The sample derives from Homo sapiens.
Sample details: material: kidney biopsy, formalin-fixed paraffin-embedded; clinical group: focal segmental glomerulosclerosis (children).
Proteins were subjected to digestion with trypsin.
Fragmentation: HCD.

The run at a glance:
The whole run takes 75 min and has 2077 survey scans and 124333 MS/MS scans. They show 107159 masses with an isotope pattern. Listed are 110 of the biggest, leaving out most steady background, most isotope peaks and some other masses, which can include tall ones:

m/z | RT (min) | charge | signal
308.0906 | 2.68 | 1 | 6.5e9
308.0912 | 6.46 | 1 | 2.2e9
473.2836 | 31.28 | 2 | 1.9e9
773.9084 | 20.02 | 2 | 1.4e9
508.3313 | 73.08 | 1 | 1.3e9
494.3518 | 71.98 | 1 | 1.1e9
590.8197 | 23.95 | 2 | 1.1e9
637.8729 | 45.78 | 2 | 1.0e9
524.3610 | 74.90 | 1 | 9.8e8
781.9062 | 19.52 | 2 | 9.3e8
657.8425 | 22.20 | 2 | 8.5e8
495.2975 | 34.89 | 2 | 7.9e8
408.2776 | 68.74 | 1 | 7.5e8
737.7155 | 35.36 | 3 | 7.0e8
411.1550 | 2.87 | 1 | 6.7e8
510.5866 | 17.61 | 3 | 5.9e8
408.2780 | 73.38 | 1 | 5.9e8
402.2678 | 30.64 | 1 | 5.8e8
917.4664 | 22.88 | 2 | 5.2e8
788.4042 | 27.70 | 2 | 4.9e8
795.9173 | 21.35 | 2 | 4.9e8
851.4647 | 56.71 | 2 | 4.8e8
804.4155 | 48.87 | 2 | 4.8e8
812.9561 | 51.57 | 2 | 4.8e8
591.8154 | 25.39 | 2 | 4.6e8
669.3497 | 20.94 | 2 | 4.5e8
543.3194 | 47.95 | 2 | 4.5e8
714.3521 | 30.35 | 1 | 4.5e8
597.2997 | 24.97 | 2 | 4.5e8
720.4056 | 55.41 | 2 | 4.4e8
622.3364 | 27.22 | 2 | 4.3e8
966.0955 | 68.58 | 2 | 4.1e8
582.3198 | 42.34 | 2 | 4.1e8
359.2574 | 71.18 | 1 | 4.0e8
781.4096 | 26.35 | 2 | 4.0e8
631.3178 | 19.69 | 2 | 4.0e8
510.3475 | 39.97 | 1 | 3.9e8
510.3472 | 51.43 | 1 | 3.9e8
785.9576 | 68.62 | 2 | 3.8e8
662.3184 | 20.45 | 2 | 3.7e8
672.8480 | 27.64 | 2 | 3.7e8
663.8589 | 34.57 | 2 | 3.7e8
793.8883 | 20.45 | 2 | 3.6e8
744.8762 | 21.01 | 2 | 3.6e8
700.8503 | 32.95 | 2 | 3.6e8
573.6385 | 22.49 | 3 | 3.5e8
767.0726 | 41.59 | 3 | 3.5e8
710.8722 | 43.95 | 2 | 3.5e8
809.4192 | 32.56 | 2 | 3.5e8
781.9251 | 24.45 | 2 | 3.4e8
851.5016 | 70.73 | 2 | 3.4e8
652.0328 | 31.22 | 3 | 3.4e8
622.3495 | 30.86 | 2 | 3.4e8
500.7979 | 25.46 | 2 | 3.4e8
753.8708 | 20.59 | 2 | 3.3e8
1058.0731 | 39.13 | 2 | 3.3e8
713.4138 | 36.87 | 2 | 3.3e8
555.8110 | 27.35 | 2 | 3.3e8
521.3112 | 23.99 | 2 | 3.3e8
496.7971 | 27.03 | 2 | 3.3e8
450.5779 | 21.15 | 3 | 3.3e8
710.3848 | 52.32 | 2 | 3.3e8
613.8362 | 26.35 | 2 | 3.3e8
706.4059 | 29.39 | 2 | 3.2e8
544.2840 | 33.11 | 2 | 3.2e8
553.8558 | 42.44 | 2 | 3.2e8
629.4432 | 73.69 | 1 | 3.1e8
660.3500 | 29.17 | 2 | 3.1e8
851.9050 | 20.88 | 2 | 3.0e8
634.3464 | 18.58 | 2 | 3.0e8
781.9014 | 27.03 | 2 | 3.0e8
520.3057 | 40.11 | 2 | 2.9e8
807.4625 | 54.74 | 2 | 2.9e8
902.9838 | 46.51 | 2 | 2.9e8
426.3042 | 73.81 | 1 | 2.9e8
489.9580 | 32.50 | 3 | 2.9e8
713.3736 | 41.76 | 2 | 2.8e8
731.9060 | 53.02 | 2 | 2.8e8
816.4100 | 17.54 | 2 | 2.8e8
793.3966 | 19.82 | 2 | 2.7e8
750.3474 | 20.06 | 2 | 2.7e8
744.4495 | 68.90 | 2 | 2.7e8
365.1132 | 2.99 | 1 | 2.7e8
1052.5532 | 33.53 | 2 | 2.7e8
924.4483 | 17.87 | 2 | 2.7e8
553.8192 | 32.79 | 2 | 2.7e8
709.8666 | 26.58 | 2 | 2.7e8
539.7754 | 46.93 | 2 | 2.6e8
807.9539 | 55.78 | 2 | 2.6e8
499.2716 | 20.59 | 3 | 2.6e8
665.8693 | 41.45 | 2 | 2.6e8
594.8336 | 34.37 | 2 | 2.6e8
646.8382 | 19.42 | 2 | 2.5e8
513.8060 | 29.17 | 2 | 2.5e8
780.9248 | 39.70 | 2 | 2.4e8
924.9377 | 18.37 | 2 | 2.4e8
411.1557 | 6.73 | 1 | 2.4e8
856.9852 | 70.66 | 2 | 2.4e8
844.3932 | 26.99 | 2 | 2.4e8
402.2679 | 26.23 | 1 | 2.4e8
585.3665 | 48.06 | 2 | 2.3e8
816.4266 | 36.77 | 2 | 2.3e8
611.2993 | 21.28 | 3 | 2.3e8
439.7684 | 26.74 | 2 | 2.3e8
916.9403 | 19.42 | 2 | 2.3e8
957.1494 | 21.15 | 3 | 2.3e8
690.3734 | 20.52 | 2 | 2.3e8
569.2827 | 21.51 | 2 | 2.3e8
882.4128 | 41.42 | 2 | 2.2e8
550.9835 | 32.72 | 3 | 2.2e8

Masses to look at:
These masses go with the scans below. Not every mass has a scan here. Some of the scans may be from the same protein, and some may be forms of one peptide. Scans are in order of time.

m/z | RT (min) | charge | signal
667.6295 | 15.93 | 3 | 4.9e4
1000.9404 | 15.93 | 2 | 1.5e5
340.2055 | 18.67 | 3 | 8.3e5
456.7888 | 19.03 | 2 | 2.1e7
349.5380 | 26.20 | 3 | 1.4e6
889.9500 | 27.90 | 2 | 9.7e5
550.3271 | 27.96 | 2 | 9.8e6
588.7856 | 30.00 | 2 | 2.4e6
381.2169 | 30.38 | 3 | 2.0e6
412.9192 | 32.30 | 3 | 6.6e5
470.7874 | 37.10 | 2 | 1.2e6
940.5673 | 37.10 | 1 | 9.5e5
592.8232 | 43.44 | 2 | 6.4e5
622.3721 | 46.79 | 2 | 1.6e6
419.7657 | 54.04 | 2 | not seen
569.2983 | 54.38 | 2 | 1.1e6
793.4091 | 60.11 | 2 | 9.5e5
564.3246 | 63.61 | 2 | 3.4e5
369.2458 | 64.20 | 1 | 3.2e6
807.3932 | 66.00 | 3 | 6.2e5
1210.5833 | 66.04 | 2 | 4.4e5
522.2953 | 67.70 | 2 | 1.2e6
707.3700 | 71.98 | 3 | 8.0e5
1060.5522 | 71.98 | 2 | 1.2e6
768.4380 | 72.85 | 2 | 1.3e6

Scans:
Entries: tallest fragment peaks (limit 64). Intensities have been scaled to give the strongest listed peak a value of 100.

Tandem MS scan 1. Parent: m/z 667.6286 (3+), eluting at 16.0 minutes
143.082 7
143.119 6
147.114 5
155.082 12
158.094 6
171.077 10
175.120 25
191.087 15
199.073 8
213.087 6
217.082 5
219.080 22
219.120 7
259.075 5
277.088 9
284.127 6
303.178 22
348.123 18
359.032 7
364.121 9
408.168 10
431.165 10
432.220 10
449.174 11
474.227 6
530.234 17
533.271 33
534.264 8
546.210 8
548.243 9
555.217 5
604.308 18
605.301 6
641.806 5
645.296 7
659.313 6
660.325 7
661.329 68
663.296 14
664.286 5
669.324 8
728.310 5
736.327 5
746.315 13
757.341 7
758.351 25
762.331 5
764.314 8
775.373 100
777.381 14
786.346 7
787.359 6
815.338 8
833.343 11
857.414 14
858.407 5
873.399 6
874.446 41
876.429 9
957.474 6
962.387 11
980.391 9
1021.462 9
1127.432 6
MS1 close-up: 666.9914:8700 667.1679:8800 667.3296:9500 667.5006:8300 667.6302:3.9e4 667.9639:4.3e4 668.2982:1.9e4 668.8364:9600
Fragment ions:
  175.120 y1
  303.178 y2
  432.220 y3
  533.271 y4
  604.308 y5
  661.329 y6
  775.373 y7
  874.446 y8
  1021.462 y9
  219.080 b2
  348.123 b3
  449.174 b4
  548.243 b5
  764.314 b7
  980.391 b9
  1127.432 b10
  158.094 y1-17
  758.351 y7-17
  857.414 y8-17
  957.474 y9-64
  155.082 b2-64
  284.127 b3-64
  431.165 b4-18
  530.234 b5-18
  746.315 b7-18
  833.343 b8-18
  962.387 b9-18
  191.087 a2
  199.073 DT-18 internal
  217.082 DT internal
  259.075 EM(ox)-18 internal
  277.088 EM(ox) internal
  364.121 SEM(ox) internal
Rank 1: M(ox)AETVDTSEM(ox)VNGATEQR (near certain, 99%)
Source protein: Spectrin beta chain, non-erythrocytic 1 (SPTBN1, Q01082)

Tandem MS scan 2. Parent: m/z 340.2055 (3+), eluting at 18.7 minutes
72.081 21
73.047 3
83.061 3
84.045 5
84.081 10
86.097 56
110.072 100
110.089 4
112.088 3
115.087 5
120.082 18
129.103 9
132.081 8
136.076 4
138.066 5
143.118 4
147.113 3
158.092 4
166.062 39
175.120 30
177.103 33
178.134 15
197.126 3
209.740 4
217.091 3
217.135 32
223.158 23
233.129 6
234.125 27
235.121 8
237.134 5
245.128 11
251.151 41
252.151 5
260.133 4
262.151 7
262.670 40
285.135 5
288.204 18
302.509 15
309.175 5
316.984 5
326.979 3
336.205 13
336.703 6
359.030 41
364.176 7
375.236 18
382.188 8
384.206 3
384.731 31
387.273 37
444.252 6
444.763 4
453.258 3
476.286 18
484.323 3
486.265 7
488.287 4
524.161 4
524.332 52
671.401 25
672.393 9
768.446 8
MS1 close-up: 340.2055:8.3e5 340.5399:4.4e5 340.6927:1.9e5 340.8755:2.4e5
Fragment ions:
  175.120 y1
  288.204 y2
  387.273 y3
  524.332 y4
  262.670 y4^2+
  671.401 y5
  336.205 y5^2+
  384.731 y6^2+
  453.258 y7^2+
  302.509 y7^3+
  251.151 b2
  158.092 y1-17
  223.158 a2
  217.135 PF-28 internal
  235.121 HP internal
  237.134 HV internal
  245.128 PF internal
  285.135 FH internal
  382.188 HPF internal
  384.206 FHV internal
  72.081 imm(V)
  86.097 imm(L/I)
  110.072 imm(H)
  112.088 imm(R-17)
  120.082 imm(F)
Rank 1: LHPFHVIR (near certain, 99%)
Source protein: Large ribosomal subunit protein uL16 (RPL10, P27635) (or a close relative)

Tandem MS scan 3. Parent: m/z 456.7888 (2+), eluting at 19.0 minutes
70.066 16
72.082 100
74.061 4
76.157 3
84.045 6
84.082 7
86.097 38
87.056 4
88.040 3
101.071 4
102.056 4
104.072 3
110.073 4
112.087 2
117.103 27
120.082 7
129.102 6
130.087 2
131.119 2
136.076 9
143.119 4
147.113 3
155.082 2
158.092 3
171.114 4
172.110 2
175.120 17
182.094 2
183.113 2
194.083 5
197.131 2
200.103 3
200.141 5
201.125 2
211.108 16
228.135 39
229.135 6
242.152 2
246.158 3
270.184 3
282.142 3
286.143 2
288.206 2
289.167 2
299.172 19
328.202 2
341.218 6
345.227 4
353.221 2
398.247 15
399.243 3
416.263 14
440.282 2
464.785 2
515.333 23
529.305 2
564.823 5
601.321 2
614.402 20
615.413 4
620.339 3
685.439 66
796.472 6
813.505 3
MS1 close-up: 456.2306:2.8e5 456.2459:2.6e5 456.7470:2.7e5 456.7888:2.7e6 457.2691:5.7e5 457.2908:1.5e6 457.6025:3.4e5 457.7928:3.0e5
Fragment ions:
  175.120 y1
  246.158 y2
  345.227 y3
  416.263 y4
  515.333 y5
  614.402 y6
  685.439 y7
  813.505 y8
  228.135 b2
  299.172 b3
  158.092 y1-17
  328.202 y3-17
  796.472 y8-17
  211.108 b2-17
  200.141 a2
  143.119 AV-28 internal
  171.114 AV internal
  172.110 QA-28 internal
  200.103 QA internal
  242.152 AVA internal
  270.184 AVV internal
  341.218 AVVA internal
  72.082 imm(V)
  84.045 imm(Q-17)
  101.071 imm(Q)
  112.087 imm(R-17)
Rank 1: VQAVVAVAR (near certain, 99%)
Source protein: Spectrin beta chain, non-erythrocytic 1 (SPTBN1, Q01082)

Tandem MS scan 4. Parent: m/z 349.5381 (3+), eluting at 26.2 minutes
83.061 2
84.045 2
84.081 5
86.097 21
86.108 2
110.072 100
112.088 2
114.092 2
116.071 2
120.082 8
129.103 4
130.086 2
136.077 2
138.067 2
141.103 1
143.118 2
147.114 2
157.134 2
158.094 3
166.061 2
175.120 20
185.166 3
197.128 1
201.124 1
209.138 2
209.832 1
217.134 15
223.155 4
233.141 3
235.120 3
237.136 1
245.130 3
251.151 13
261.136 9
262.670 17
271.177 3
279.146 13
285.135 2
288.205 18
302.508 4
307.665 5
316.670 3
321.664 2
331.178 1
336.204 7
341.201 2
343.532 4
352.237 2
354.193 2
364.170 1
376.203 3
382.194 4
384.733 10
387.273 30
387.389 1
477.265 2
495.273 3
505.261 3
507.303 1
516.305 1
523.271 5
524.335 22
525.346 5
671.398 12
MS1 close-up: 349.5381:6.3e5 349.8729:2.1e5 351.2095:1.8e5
Compared with scan 2, this peptide measures about 28.00 Da heavier. The peaks in common include scan 2's y2, y3, y4, y4^2+, y5, y5^2+, y6^2+ and y7^3+. Shifted by that mass: scan 2's b2 to 279.146.
Fragment ions:
  175.120 y1
  288.205 y2
  387.273 y3
  524.335 y4
  262.670 y4^2+
  671.398 y5
  336.204 y5^2+
  384.733 y6^2+
  302.508 y7^3+
  279.146 b2
  376.203 b3
  523.271 b4
  158.094 y1-17
  271.177 y2-17
  507.303 y4-17
  261.136 b2-18
  505.261 b4-18
  321.664 b5-18^2+
  114.092 a1
  251.151 a2
  495.273 a4
  343.532 precursor-18^3+
  217.134 PF-28 internal
  235.120 HP internal
  237.136 HV internal
  245.130 PF internal
  285.135 FH internal
  86.097 imm(L/I)
  110.072 imm(H)
  112.088 imm(R-17)
  120.082 imm(F)
Rank 1: (fo)-LHPFHVIR (very likely, 90%)
Source protein: Large ribosomal subunit protein uL16 (RPL10, P27635) (or a close relative)

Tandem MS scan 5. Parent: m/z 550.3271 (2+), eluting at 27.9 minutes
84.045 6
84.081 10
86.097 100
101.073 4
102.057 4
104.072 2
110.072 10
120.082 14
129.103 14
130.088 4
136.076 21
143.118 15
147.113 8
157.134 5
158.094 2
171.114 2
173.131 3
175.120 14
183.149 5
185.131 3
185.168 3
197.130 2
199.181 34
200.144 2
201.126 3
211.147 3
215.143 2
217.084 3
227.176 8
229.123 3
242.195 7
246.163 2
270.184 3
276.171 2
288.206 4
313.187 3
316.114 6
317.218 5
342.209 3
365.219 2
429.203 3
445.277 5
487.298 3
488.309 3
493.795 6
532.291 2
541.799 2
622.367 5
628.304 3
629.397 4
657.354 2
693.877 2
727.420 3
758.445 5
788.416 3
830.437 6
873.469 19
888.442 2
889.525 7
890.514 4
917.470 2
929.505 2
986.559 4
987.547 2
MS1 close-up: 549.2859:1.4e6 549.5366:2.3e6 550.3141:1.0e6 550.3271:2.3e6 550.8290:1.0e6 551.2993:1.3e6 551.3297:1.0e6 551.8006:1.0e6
Fragment ions:
  147.113 y1
  317.218 y3
  445.277 y4
  629.397 y6
  758.445 y7
  873.469 y8
  986.559 y9
  227.176 b2
  342.209 b3
  129.103 y1-18
  130.088 y1-17
  199.181 a2
  541.799 precursor-17^2+
  143.118 AV-28 internal
  157.134 AI-28 internal
  171.114 AV internal
  185.131 AI internal
  313.187 AIQ internal
  316.114 DEA internal
  84.045 imm(E-18)
  84.081 imm(K-17)
  86.097 imm(L/I)
  101.073 imm(Q)
  102.057 imm(E)
Rank 1: LLDEAIQAVK (near certain, 99%)
Source protein: Vacuolar protein sorting-associated protein 35 (VPS35, Q96QK1)

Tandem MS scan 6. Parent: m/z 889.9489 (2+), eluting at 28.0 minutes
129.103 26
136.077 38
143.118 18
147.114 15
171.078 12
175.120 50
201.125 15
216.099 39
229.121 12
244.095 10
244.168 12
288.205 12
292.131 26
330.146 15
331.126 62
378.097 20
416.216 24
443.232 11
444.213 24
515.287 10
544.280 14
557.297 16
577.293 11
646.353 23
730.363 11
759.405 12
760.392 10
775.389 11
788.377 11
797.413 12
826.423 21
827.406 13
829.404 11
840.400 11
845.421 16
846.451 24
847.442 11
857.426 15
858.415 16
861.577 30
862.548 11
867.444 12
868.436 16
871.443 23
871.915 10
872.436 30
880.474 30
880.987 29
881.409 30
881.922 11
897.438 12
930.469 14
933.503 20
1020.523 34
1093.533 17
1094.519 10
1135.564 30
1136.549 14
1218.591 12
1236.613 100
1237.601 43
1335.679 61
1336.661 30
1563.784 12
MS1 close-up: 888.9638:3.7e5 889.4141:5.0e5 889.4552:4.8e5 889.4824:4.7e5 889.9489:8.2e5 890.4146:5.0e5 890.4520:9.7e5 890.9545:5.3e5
Fragment ions:
  175.120 y1
  288.205 y2
  646.353 y6
  933.503 y9
  1020.523 y10
  1135.564 y11
  1236.613 y12
  1335.679 y13
  1563.784 y15
  216.099 b2
  331.126 b3
  444.213 b4
  1218.591 y12-18
  416.216 a4
Rank 1: SQN(deam)IVTDSSSLSAEAIR (near certain, 99%)
Source protein: Spectrin beta chain, non-erythrocytic 1 (SPTBN1, Q01082)

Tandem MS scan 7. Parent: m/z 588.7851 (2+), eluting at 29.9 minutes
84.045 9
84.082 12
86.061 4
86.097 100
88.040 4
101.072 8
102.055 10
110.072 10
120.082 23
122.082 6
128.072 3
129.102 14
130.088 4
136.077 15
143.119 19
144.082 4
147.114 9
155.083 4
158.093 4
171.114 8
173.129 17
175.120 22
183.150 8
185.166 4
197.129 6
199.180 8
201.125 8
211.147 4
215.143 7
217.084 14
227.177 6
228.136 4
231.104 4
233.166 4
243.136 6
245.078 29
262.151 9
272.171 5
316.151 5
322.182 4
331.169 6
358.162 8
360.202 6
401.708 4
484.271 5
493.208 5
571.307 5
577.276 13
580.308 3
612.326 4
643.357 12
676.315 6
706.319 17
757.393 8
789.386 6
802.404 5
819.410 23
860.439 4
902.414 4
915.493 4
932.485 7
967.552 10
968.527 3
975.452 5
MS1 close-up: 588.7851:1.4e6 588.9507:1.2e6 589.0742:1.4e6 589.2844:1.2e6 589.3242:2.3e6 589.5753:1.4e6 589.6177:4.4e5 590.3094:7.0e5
Fragment ions:
  175.120 y1
  262.151 y2
  577.276 y4
  706.319 y5
  819.410 y6
  932.485 y7
  245.078 b2
  358.162 b3
  158.093 y1-17
  88.040 a1
  217.084 a2
  199.180 IL-28 internal
  227.177 IL internal
  243.136 EI internal
  84.045 imm(E-18)
  86.097 imm(L/I)
  102.055 imm(E)
Rank 1: DEILEWESR (near certain, 99%)
Source protein: Sorting nexin-1 (SNX1, Q13596)

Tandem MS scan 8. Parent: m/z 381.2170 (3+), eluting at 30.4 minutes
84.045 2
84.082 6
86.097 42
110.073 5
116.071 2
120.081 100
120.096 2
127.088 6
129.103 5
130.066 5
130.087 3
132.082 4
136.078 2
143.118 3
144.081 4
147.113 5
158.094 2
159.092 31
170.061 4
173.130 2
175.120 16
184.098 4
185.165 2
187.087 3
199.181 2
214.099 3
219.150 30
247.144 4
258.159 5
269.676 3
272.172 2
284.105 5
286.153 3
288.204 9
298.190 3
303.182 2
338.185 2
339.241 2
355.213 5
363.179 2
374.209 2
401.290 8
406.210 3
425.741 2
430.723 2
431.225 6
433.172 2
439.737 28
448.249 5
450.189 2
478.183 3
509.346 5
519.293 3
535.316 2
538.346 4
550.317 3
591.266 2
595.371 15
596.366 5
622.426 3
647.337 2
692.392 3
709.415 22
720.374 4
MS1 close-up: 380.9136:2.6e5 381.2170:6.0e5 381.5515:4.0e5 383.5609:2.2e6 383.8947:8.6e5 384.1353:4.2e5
Fragment ions:
  175.120 y1
  288.204 y2
  401.290 y3
  538.346 y4
  269.676 y4^2+
  595.371 y5
  298.190 y5^2+
  709.415 y6
  355.213 y6^2+
  448.249 y7^2+
  247.144 b2
  158.094 y1-17
  692.392 y6-17
  439.737 y7-17^2+
  219.150 a2
  86.097 imm(L/I)
  110.073 imm(H)
  120.081 imm(F)
  159.092 imm(W)
Rank 1: FVWNGHLLR (near certain, 99%)
Source protein: Phosphatidylinositol-3-phosphatase SAC1 (SACM1L, Q9NTJ5)

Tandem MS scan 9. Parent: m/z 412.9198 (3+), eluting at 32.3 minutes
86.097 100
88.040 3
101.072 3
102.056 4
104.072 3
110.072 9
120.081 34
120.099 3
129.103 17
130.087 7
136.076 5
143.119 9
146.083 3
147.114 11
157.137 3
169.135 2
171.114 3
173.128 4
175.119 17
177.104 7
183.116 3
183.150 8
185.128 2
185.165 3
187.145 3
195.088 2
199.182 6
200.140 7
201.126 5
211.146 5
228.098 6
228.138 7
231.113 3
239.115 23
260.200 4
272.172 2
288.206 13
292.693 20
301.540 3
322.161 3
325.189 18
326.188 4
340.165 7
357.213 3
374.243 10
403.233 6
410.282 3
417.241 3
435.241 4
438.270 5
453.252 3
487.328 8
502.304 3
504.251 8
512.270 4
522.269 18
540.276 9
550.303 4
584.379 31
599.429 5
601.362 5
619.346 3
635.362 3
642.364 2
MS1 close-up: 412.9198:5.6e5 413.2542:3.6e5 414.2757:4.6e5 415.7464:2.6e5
Fragment ions:
  147.114 y1
  260.200 y2
  374.243 y3
  487.328 y4
  584.379 y5
  292.693 y5^2+
  239.115 b2
  340.165 b3
  453.252 b4
  540.276 b5
  129.103 y1-18
  130.087 y1-17
  357.213 y3-17
  435.241 b4-18
  522.269 b5-18
  635.362 b6-18
  173.128 IS-28 internal
  183.116 IS-18 internal
  183.150 LP-28 internal
  200.140 IN-28 internal
  201.126 IS internal
  211.146 LP internal
  228.138 IN internal
  325.189 PIN internal
  86.097 imm(L/I)
  110.072 imm(H)
Rank 1: THTISLPINLK (near certain, 99%)
Source protein: von Willebrand factor A domain-containing protein 8 (VWA8, A3KMH1)

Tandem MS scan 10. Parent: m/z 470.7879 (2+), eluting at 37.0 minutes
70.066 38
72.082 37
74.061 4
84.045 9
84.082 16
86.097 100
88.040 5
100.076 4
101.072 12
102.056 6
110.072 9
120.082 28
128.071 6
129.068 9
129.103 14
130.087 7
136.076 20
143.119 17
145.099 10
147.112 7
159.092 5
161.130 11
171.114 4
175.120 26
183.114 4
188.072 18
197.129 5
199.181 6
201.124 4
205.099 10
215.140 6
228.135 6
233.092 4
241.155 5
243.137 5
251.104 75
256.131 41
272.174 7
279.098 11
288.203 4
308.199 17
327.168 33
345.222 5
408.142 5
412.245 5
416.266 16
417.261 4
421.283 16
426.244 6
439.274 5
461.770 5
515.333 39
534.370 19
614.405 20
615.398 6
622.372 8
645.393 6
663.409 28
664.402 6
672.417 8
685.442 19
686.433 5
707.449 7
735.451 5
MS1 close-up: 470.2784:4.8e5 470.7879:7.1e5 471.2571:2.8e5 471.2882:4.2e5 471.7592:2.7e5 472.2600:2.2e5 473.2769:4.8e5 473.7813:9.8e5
Against scan 3, the neutral mass is about 28.00 Da heavier. Recurring here: that scan's y1, y3, y4, y5, y6 and y7. Moved by the same mass: that scan's b2 to 256.131, b3 to 327.168.
Fragment ions:
  175.120 y1
  345.222 y3
  416.266 y4
  515.333 y5
  614.405 y6
  685.442 y7
  128.071 b1
  256.131 b2
  327.168 b3
  426.244 b4
  100.076 a1
  228.135 a2
  72.082 imm(V)
  84.045 imm(Q-17)
  101.072 imm(Q)
Rank 1: (fo)-VQAVVAVAR (very likely, 90%)
Source protein: Spectrin beta chain, non-erythrocytic 1 (SPTBN1, Q01082)

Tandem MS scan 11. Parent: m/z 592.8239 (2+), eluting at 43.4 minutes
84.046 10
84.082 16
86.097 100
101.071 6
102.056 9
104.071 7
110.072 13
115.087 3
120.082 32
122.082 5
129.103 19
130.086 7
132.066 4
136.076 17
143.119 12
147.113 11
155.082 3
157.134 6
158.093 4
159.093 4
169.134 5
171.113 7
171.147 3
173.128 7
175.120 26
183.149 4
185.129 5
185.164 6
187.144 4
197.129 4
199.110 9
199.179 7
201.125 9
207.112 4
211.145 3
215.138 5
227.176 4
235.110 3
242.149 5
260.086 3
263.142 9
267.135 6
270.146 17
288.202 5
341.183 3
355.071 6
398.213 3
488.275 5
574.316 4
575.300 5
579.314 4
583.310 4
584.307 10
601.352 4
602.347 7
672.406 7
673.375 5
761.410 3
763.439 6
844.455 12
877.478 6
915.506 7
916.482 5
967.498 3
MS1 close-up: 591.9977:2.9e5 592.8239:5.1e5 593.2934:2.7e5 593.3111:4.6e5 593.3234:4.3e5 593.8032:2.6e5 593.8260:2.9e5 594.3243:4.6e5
Fragment ions:
  175.120 y1
  288.202 y2
  672.406 y6
  844.455 y8
  199.110 b2
  270.146 b3
  341.183 b4
  158.093 y1-17
  171.113 a2
  242.149 a3
  584.307 precursor-17^2+
  84.046 imm(E-18)
  86.097 imm(L/I)
  102.056 imm(E)
Rank 1: (fo)-GLAAGDAIAEIR (very likely, 85%)
Source protein: Dual specificity protein phosphatase 23 (DUSP23, Q9BVJ7)

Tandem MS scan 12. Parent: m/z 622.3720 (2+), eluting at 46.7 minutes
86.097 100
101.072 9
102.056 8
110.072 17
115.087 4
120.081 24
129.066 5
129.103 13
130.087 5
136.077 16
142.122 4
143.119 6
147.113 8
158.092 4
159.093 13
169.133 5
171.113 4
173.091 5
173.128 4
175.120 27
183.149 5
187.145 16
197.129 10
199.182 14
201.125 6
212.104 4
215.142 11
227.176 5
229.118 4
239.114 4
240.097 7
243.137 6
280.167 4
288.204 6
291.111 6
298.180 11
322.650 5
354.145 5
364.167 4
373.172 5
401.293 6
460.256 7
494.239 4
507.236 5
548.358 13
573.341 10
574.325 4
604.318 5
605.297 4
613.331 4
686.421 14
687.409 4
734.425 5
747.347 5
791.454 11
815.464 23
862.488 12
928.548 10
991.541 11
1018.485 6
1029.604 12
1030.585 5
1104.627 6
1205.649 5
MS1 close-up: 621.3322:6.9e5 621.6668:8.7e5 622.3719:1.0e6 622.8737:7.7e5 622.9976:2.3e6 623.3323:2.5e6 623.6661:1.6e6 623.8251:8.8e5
Fragment ions:
  175.120 y1
  460.256 y3
  573.341 y4
  686.421 y5
  815.464 y6
  928.548 y7
  1029.604 y8
  215.142 b2
  158.092 y1-17
  197.129 b2-18
  298.180 b3-18
  187.145 a2
  199.182 LL-28 internal
  227.176 LL internal
  243.137 LE internal
  86.097 imm(L/I)
  102.056 imm(E)
Rank 1: LTTLELLE(cam)VR (likely, 75%)
Source protein: Spectrin beta chain, non-erythrocytic 1 (SPTBN1, Q01082), if the peptide is right

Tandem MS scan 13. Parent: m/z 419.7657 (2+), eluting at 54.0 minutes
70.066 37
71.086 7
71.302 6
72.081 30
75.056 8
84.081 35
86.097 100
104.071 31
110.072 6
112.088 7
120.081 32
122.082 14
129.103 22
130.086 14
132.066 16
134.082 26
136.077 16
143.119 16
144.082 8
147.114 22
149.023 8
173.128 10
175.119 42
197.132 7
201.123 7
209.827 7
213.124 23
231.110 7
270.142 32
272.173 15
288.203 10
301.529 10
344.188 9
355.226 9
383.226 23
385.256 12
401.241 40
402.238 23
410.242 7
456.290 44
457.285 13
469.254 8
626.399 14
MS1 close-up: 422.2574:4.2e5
Fragment ions:
  175.119 y1
  272.173 y2
  385.256 y3
  456.290 y4
  626.399 y6
  213.124 b2
  270.142 b3
  383.226 b4
  70.066 imm(P)
  86.097 imm(L/I)
  112.088 imm(R-17)
Rank 1: (fo)-LAGLALPR (very likely, 90%)
Source protein: Dual specificity protein phosphatase 23 (DUSP23, Q9BVJ7)

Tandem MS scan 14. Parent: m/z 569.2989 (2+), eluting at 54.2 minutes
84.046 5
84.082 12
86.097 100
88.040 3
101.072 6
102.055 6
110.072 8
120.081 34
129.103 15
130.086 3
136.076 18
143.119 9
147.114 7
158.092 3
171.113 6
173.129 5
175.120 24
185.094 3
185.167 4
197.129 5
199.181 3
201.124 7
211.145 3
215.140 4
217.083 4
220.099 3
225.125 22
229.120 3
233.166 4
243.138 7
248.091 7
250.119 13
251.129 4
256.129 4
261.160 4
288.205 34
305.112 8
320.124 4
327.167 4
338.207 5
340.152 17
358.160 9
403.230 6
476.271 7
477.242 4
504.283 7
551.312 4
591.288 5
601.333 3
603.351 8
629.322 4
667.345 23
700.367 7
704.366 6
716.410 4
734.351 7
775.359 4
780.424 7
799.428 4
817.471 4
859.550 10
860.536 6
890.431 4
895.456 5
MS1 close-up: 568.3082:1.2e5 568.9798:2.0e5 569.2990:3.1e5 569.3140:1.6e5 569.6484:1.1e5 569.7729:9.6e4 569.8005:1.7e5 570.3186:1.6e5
Fragment ions:
  175.120 y1
  288.205 y2
  403.230 y3
  504.283 y4
  667.345 y5
  780.424 y6
  895.456 y7
  243.138 b2
  358.160 b3
  158.092 y1-17
  225.125 b2-18
  340.152 b3-18
  215.140 a2
  201.124 DL-28 internal
  217.083 TD internal
  229.120 DL internal
  86.097 imm(L/I)
  88.040 imm(D)
  136.076 imm(Y)
Rank 1: (fo)-ITDLYTDLR (very likely, 85%)
Source protein: Spectrin beta chain, non-erythrocytic 1 (SPTBN1, Q01082)

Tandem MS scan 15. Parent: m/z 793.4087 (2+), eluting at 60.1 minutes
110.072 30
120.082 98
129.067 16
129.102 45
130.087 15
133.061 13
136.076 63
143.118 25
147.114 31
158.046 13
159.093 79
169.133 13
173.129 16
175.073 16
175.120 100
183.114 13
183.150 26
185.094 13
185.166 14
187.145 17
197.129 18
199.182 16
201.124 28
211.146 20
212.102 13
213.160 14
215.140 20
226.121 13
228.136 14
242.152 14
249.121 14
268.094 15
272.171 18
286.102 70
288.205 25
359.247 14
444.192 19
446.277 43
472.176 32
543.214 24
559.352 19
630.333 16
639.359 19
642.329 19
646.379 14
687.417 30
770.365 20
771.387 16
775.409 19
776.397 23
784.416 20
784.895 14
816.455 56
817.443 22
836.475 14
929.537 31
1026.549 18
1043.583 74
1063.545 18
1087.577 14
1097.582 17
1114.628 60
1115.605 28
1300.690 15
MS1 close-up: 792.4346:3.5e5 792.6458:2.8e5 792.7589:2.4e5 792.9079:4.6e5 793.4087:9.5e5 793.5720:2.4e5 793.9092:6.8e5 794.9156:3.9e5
Fragment ions:
  175.120 y1
  288.205 y2
  359.247 y3
  446.277 y4
  559.352 y5
  687.417 y6
  816.455 y7
  929.537 y8
  1043.583 y9
  1114.628 y10
  1300.690 y11
  158.046 b1
  286.102 b2
  472.176 b3
  543.214 b4
  1026.549 y9-17
  1097.582 y10-17
  642.329 y11-17^2+
  268.094 b2-18
  444.192 a3
  784.895 precursor-17^2+
  173.129 LS-28 internal
  183.114 LS-18 internal
  201.124 LS internal
  228.136 NL internal
  242.152 QL internal
  159.093 imm(W)
Rank 1: (fo)-EQWANLEQLSAIR (very likely, 90%)
Source protein: Spectrin beta chain, non-erythrocytic 1 (SPTBN1, Q01082)

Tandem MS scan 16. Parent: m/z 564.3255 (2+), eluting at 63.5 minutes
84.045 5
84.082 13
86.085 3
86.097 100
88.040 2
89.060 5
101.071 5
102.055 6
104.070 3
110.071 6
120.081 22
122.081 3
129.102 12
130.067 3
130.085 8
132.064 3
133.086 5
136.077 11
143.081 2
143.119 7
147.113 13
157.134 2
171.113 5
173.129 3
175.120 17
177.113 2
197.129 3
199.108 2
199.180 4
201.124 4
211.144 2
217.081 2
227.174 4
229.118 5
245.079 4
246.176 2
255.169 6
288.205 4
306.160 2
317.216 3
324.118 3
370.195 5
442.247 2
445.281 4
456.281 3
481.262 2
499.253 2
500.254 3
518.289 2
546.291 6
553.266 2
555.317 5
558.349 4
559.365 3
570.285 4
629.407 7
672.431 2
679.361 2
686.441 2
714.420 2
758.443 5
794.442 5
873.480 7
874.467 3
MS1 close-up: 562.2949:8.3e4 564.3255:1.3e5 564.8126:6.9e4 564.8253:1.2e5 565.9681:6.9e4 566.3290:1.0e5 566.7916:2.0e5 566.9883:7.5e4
Against scan 5, this peptide measures about 28.00 Da heavier. Recurring here: that scan's y1, y3, y4, y6, y7 and y8. Shifted by that mass: scan 5's b2 to 255.169, b3 to 370.195.
Fragment ions:
  147.113 y1
  317.216 y3
  445.281 y4
  629.407 y6
  758.443 y7
  873.480 y8
  255.169 b2
  370.195 b3
  570.285 b5
  129.102 y1-18
  130.085 y1-17
  227.174 a2
  555.317 precursor-18^2+
  143.119 AV-28 internal
  171.113 AV internal
  201.124 LD-28 internal
  217.081 DE-28 internal
  229.118 LD internal
  245.079 DE internal
  84.045 imm(E-18)
  84.082 imm(K-17)
  86.097 imm(L/I)
  88.040 imm(D)
  101.071 imm(Q)
  102.055 imm(E)
Rank 1: (fo)-LLDEAIQAVK (very likely, 90%)
Source protein: Vacuolar protein sorting-associated protein 35 (VPS35, Q96QK1)

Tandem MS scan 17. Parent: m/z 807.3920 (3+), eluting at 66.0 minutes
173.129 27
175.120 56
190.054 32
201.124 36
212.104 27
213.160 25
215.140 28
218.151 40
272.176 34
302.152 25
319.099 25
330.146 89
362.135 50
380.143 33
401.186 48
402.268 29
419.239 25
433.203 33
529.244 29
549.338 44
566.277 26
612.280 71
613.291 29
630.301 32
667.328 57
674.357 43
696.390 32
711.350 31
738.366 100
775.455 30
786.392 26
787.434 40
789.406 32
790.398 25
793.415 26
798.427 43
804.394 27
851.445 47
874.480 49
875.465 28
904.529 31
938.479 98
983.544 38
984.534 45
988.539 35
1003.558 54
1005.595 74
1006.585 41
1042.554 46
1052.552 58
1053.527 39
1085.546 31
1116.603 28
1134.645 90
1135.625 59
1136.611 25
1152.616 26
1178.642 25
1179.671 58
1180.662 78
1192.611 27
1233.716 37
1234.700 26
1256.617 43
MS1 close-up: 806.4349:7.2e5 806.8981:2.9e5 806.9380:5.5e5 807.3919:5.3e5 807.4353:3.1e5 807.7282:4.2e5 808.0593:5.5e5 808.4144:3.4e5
Fragment ions:
  175.120 y1
  272.176 y2
  419.239 y3
  566.277 y4
  667.328 y5
  738.366 y6
  851.445 y7
  938.479 y8
  1085.546 y9
  1256.617 y11
  330.146 b3
  401.186 b4
  529.244 b5
  630.301 b6
  786.392 b8
  874.480 y8-64
  1192.611 y11-64
  612.280 b6-18
  711.350 b7-18
  302.152 a3
Rank 1: (pyro)-QFAAQTVGNTYGNFSLATM(ox)FPR (near certain, 99%)
Source protein: UBX domain-containing protein 4 (UBXN4, Q92575)

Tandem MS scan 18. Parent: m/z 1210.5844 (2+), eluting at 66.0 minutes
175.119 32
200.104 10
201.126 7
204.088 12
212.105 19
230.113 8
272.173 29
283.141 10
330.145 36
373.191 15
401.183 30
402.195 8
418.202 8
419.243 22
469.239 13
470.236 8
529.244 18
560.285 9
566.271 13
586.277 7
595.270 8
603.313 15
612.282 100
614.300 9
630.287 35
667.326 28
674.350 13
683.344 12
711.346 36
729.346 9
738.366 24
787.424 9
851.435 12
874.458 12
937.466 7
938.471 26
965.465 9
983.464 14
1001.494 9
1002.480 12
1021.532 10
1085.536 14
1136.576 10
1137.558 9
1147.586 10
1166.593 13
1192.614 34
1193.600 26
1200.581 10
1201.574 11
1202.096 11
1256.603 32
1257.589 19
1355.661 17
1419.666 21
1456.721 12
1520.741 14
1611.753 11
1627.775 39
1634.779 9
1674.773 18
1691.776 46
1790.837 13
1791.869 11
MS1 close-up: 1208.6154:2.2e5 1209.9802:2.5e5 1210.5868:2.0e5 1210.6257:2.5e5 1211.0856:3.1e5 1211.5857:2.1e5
The same neutral mass as scan 17, at another charge and at about the same time. Shared peaks include scan 17's y3, y4, y5, y6, y7, y8, y9 and y11.
Fragment ions:
  175.119 y1
  272.173 y2
  419.243 y3
  566.271 y4
  667.326 y5
  738.366 y6
  851.435 y7
  938.471 y8
  1085.536 y9
  1256.603 y11
  1419.666 y12
  1520.741 y13
  1634.779 y14
  1691.776 y15
  1790.837 y16
  330.145 b3
  401.183 b4
  529.244 b5
  630.287 b6
  729.346 b7
  1192.614 y11-64
  1456.721 y13-64
  1627.775 y15-64
  1674.773 y15-17
  937.466 y17-18^2+
  1001.494 y18-18^2+
  612.282 b6-18
  711.346 b7-18
  983.464 b10-18
  1201.574 precursor-18^2+
  200.104 AQ internal
  230.113 QT internal
Rank 1: (pyro)-QFAAQTVGNTYGNFSLATM(ox)FPR (near certain, 99%)
Source protein: UBX domain-containing protein 4 (UBXN4, Q92575)

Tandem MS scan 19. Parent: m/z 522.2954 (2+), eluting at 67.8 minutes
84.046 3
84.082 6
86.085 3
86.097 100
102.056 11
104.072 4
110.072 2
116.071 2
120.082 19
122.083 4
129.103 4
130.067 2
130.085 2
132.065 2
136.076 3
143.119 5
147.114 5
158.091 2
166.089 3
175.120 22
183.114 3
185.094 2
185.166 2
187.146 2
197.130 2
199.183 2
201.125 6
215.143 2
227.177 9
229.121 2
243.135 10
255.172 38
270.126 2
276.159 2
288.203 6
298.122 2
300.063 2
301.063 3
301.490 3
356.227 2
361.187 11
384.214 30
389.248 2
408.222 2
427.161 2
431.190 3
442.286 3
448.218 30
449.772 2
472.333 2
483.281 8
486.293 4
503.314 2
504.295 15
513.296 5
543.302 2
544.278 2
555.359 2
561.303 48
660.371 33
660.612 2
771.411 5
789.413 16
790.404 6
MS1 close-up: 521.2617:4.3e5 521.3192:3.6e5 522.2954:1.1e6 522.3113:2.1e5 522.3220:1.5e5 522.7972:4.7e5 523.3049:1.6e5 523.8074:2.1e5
Fragment ions:
  175.120 y1
  361.187 y3
  448.218 y4
  561.303 y5
  660.371 y6
  789.413 y7
  255.172 b2
  384.214 b3
  483.281 b4
  158.091 y1-17
  431.190 y4-17
  544.278 y5-17
  771.411 y7-18
  227.177 a2
  183.114 LS-18 internal
  201.125 LS internal
  229.121 EV internal
  243.135 LE internal
  84.046 imm(E-18)
  86.097 imm(L/I)
  102.056 imm(E)
Rank 1: (fo)-LLEVLSGER (toss-up, 45%) / (fo)-LLEVISGER (toss-up, 45%)
Source protein: Spectrin beta chain, non-erythrocytic 1 (SPTBN1, Q01082) (or a close relative)

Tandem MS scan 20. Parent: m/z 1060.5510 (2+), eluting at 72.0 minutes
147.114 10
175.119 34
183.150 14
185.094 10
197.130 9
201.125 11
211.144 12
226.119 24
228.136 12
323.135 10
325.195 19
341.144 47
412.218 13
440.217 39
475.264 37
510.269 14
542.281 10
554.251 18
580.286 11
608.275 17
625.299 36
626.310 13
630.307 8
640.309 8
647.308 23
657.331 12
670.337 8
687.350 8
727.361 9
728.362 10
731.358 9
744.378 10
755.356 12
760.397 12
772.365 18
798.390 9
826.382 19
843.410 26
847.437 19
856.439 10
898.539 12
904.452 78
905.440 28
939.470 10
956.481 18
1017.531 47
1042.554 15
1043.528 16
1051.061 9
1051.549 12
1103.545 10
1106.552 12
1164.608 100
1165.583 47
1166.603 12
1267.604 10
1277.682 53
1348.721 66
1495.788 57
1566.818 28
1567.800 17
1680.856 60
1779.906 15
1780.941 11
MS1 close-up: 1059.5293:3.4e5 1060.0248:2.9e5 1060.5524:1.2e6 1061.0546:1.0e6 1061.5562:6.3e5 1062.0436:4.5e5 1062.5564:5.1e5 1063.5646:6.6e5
Fragment ions:
  175.119 y1
  475.264 y4
  647.308 y6
  760.397 y7
  847.437 y8
  904.452 y9
  1017.531 y10
  1164.608 y11
  1277.682 y12
  1348.721 y13
  1495.788 y14
  1566.818 y15
  1680.856 y16
  1779.906 y17
  341.144 b3
  440.217 b4
  554.251 b5
  625.299 b6
  772.365 b7
  843.410 b8
  956.481 b9
  1103.545 b10
  323.135 b3-18
  608.275 b6-17
  826.382 b8-17
  939.470 b9-17
  185.094 a2
  412.218 a4
  1051.549 precursor-18^2+
  201.125 SL internal
  226.119 PQ internal
  228.136 QV internal
  510.269 PQVNA internal
  657.331 PQVNAF internal
Rank 1: DPQVNAFAIFIGSLGDQATR (near certain, 99%)
Source protein: von Willebrand factor A domain-containing protein 8 (VWA8, A3KMH1)

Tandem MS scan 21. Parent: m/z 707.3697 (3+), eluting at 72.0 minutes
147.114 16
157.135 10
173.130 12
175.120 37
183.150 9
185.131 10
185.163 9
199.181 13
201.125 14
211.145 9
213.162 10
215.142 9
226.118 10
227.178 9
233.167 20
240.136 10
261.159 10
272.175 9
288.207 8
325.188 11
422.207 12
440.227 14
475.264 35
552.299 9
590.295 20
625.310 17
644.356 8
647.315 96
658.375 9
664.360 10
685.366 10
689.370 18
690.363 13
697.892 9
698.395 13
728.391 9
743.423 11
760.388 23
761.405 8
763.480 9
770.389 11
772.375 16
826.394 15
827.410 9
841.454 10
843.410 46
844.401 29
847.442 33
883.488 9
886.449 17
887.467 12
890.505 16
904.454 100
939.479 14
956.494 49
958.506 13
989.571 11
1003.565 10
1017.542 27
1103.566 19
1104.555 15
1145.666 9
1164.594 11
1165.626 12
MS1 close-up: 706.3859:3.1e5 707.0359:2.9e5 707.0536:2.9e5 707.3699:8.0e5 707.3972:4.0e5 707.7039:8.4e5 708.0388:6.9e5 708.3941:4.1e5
The same neutral mass as scan 20, in a different charge state and at about the same time. Recurring here: scan 20's y1, y4, y6, y7, y8, y9, y10 and y11.
Fragment ions:
  175.120 y1
  475.264 y4
  590.295 y5
  647.315 y6
  760.388 y7
  847.442 y8
  904.454 y9
  1017.542 y10
  1164.594 y11
  625.310 b6
  772.375 b7
  843.410 b8
  956.494 b9
  1103.566 b10
  886.449 y9-18
  422.207 b4-18
  826.394 b8-17
  939.479 b9-17
  157.135 AI-28 internal
  173.130 SL-28 internal
  185.131 AI internal
  201.125 SL internal
  226.118 PQ internal
  325.188 PQV internal
Rank 1: DPQVNAFAIFIGSLGDQATR (near certain, 98%)
Source protein: von Willebrand factor A domain-containing protein 8 (VWA8, A3KMH1)

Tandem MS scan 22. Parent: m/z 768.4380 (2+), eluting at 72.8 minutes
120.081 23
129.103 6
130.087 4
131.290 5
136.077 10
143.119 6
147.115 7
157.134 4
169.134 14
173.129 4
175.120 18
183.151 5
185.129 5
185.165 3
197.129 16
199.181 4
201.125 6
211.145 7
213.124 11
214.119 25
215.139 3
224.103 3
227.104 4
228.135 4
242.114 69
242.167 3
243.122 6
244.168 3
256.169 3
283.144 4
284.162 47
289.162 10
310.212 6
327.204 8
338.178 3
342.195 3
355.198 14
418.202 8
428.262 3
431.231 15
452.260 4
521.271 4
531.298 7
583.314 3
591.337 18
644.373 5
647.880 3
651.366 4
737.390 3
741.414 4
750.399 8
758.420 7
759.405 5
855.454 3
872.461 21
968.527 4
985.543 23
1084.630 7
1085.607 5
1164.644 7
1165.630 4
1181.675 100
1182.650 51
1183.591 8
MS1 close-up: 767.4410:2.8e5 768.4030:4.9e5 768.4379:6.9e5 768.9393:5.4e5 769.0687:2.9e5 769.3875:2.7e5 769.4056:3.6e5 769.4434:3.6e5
Fragment ions:
  175.120 y1
  289.162 y2
  418.202 y3
  531.298 y4
  644.373 y5
  758.420 y6
  872.461 y7
  985.543 y8
  1181.675 y10
  591.337 y10^2+
  647.880 y11^2+
  242.114 b2
  355.198 b3
  968.527 y8-17
  1164.644 y10-17
  224.103 b2-18
  338.178 b3-17
  214.119 a2
  327.204 a3
  169.134 PV-28 internal
  183.151 LP-28 internal
  197.129 PV internal
  211.145 LP internal
  228.135 LN internal
  310.212 VLP internal
Rank 1: (fo)-NVLPVLNNLLENR (very likely, 85%)
Source protein: von Willebrand factor A domain-containing protein 8 (VWA8, A3KMH1)

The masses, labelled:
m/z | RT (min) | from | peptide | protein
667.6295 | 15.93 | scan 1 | M(ox)AETVDTSEM(ox)VNGATEQR | SPTBN1
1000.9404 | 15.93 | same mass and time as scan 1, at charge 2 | M(ox)AETVDTSEM(ox)VNGATEQR | SPTBN1
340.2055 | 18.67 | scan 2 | LHPFHVIR | RPL10 (or a close relative)
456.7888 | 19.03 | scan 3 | VQAVVAVAR | SPTBN1
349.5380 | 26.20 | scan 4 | (fo)-LHPFHVIR | RPL10 (or a close relative)
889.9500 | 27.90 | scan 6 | SQN(deam)IVTDSSSLSAEAIR | SPTBN1
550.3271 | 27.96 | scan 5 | LLDEAIQAVK | VPS35
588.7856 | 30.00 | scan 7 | DEILEWESR | SNX1
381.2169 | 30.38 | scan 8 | FVWNGHLLR | SACM1L
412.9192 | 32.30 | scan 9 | THTISLPINLK | VWA8
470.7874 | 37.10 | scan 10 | (fo)-VQAVVAVAR | SPTBN1
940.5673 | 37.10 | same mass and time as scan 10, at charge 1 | (fo)-VQAVVAVAR | SPTBN1
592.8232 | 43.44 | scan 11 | (fo)-GLAAGDAIAEIR | DUSP23
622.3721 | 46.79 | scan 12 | LTTLELLE(cam)VR (uncertain) | SPTBN1, if the peptide is right
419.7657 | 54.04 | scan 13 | (fo)-LAGLALPR | DUSP23
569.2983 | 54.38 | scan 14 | (fo)-ITDLYTDLR | SPTBN1
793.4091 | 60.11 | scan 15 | (fo)-EQWANLEQLSAIR | SPTBN1
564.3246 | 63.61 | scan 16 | (fo)-LLDEAIQAVK | VPS35
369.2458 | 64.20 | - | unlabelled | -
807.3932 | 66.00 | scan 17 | (pyro)-QFAAQTVGNTYGNFSLATM(ox)FPR | UBXN4
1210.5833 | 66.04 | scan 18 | (pyro)-QFAAQTVGNTYGNFSLATM(ox)FPR | UBXN4
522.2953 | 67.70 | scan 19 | (fo)-LLEVLSGER (I or L uncertain) | SPTBN1 (or a close relative)
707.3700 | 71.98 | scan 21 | DPQVNAFAIFIGSLGDQATR | VWA8
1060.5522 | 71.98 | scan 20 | DPQVNAFAIFIGSLGDQATR | VWA8
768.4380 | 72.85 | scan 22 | (fo)-NVLPVLNNLLENR | VWA8

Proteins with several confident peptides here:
- Scans 1, 3, 6, 10, 14, 15 and 19: 6 peptides of Spectrin beta chain, non-erythrocytic 1 (SPTBN1, Q01082). These scans cover residues 75-83, 91-99, 478-486, 724-736, 1548-1564 and 2141-2158 of its 2364 residues. 1 of the peptides could also come from a close relative. Scan 12 may belong here too.
- Scans 9, 20, 21 and 22: 3 peptides of von Willebrand factor A domain-containing protein 8 (VWA8, A3KMH1). These scans cover residues 184-196, 1260-1270 and 1851-1870 of its 1905 residues.
- Scans 11 and 13: 2 peptides of Dual specificity protein phosphatase 23 (DUSP23, Q9BVJ7). These scans cover residues 16-23 and 115-126 of its 150 residues.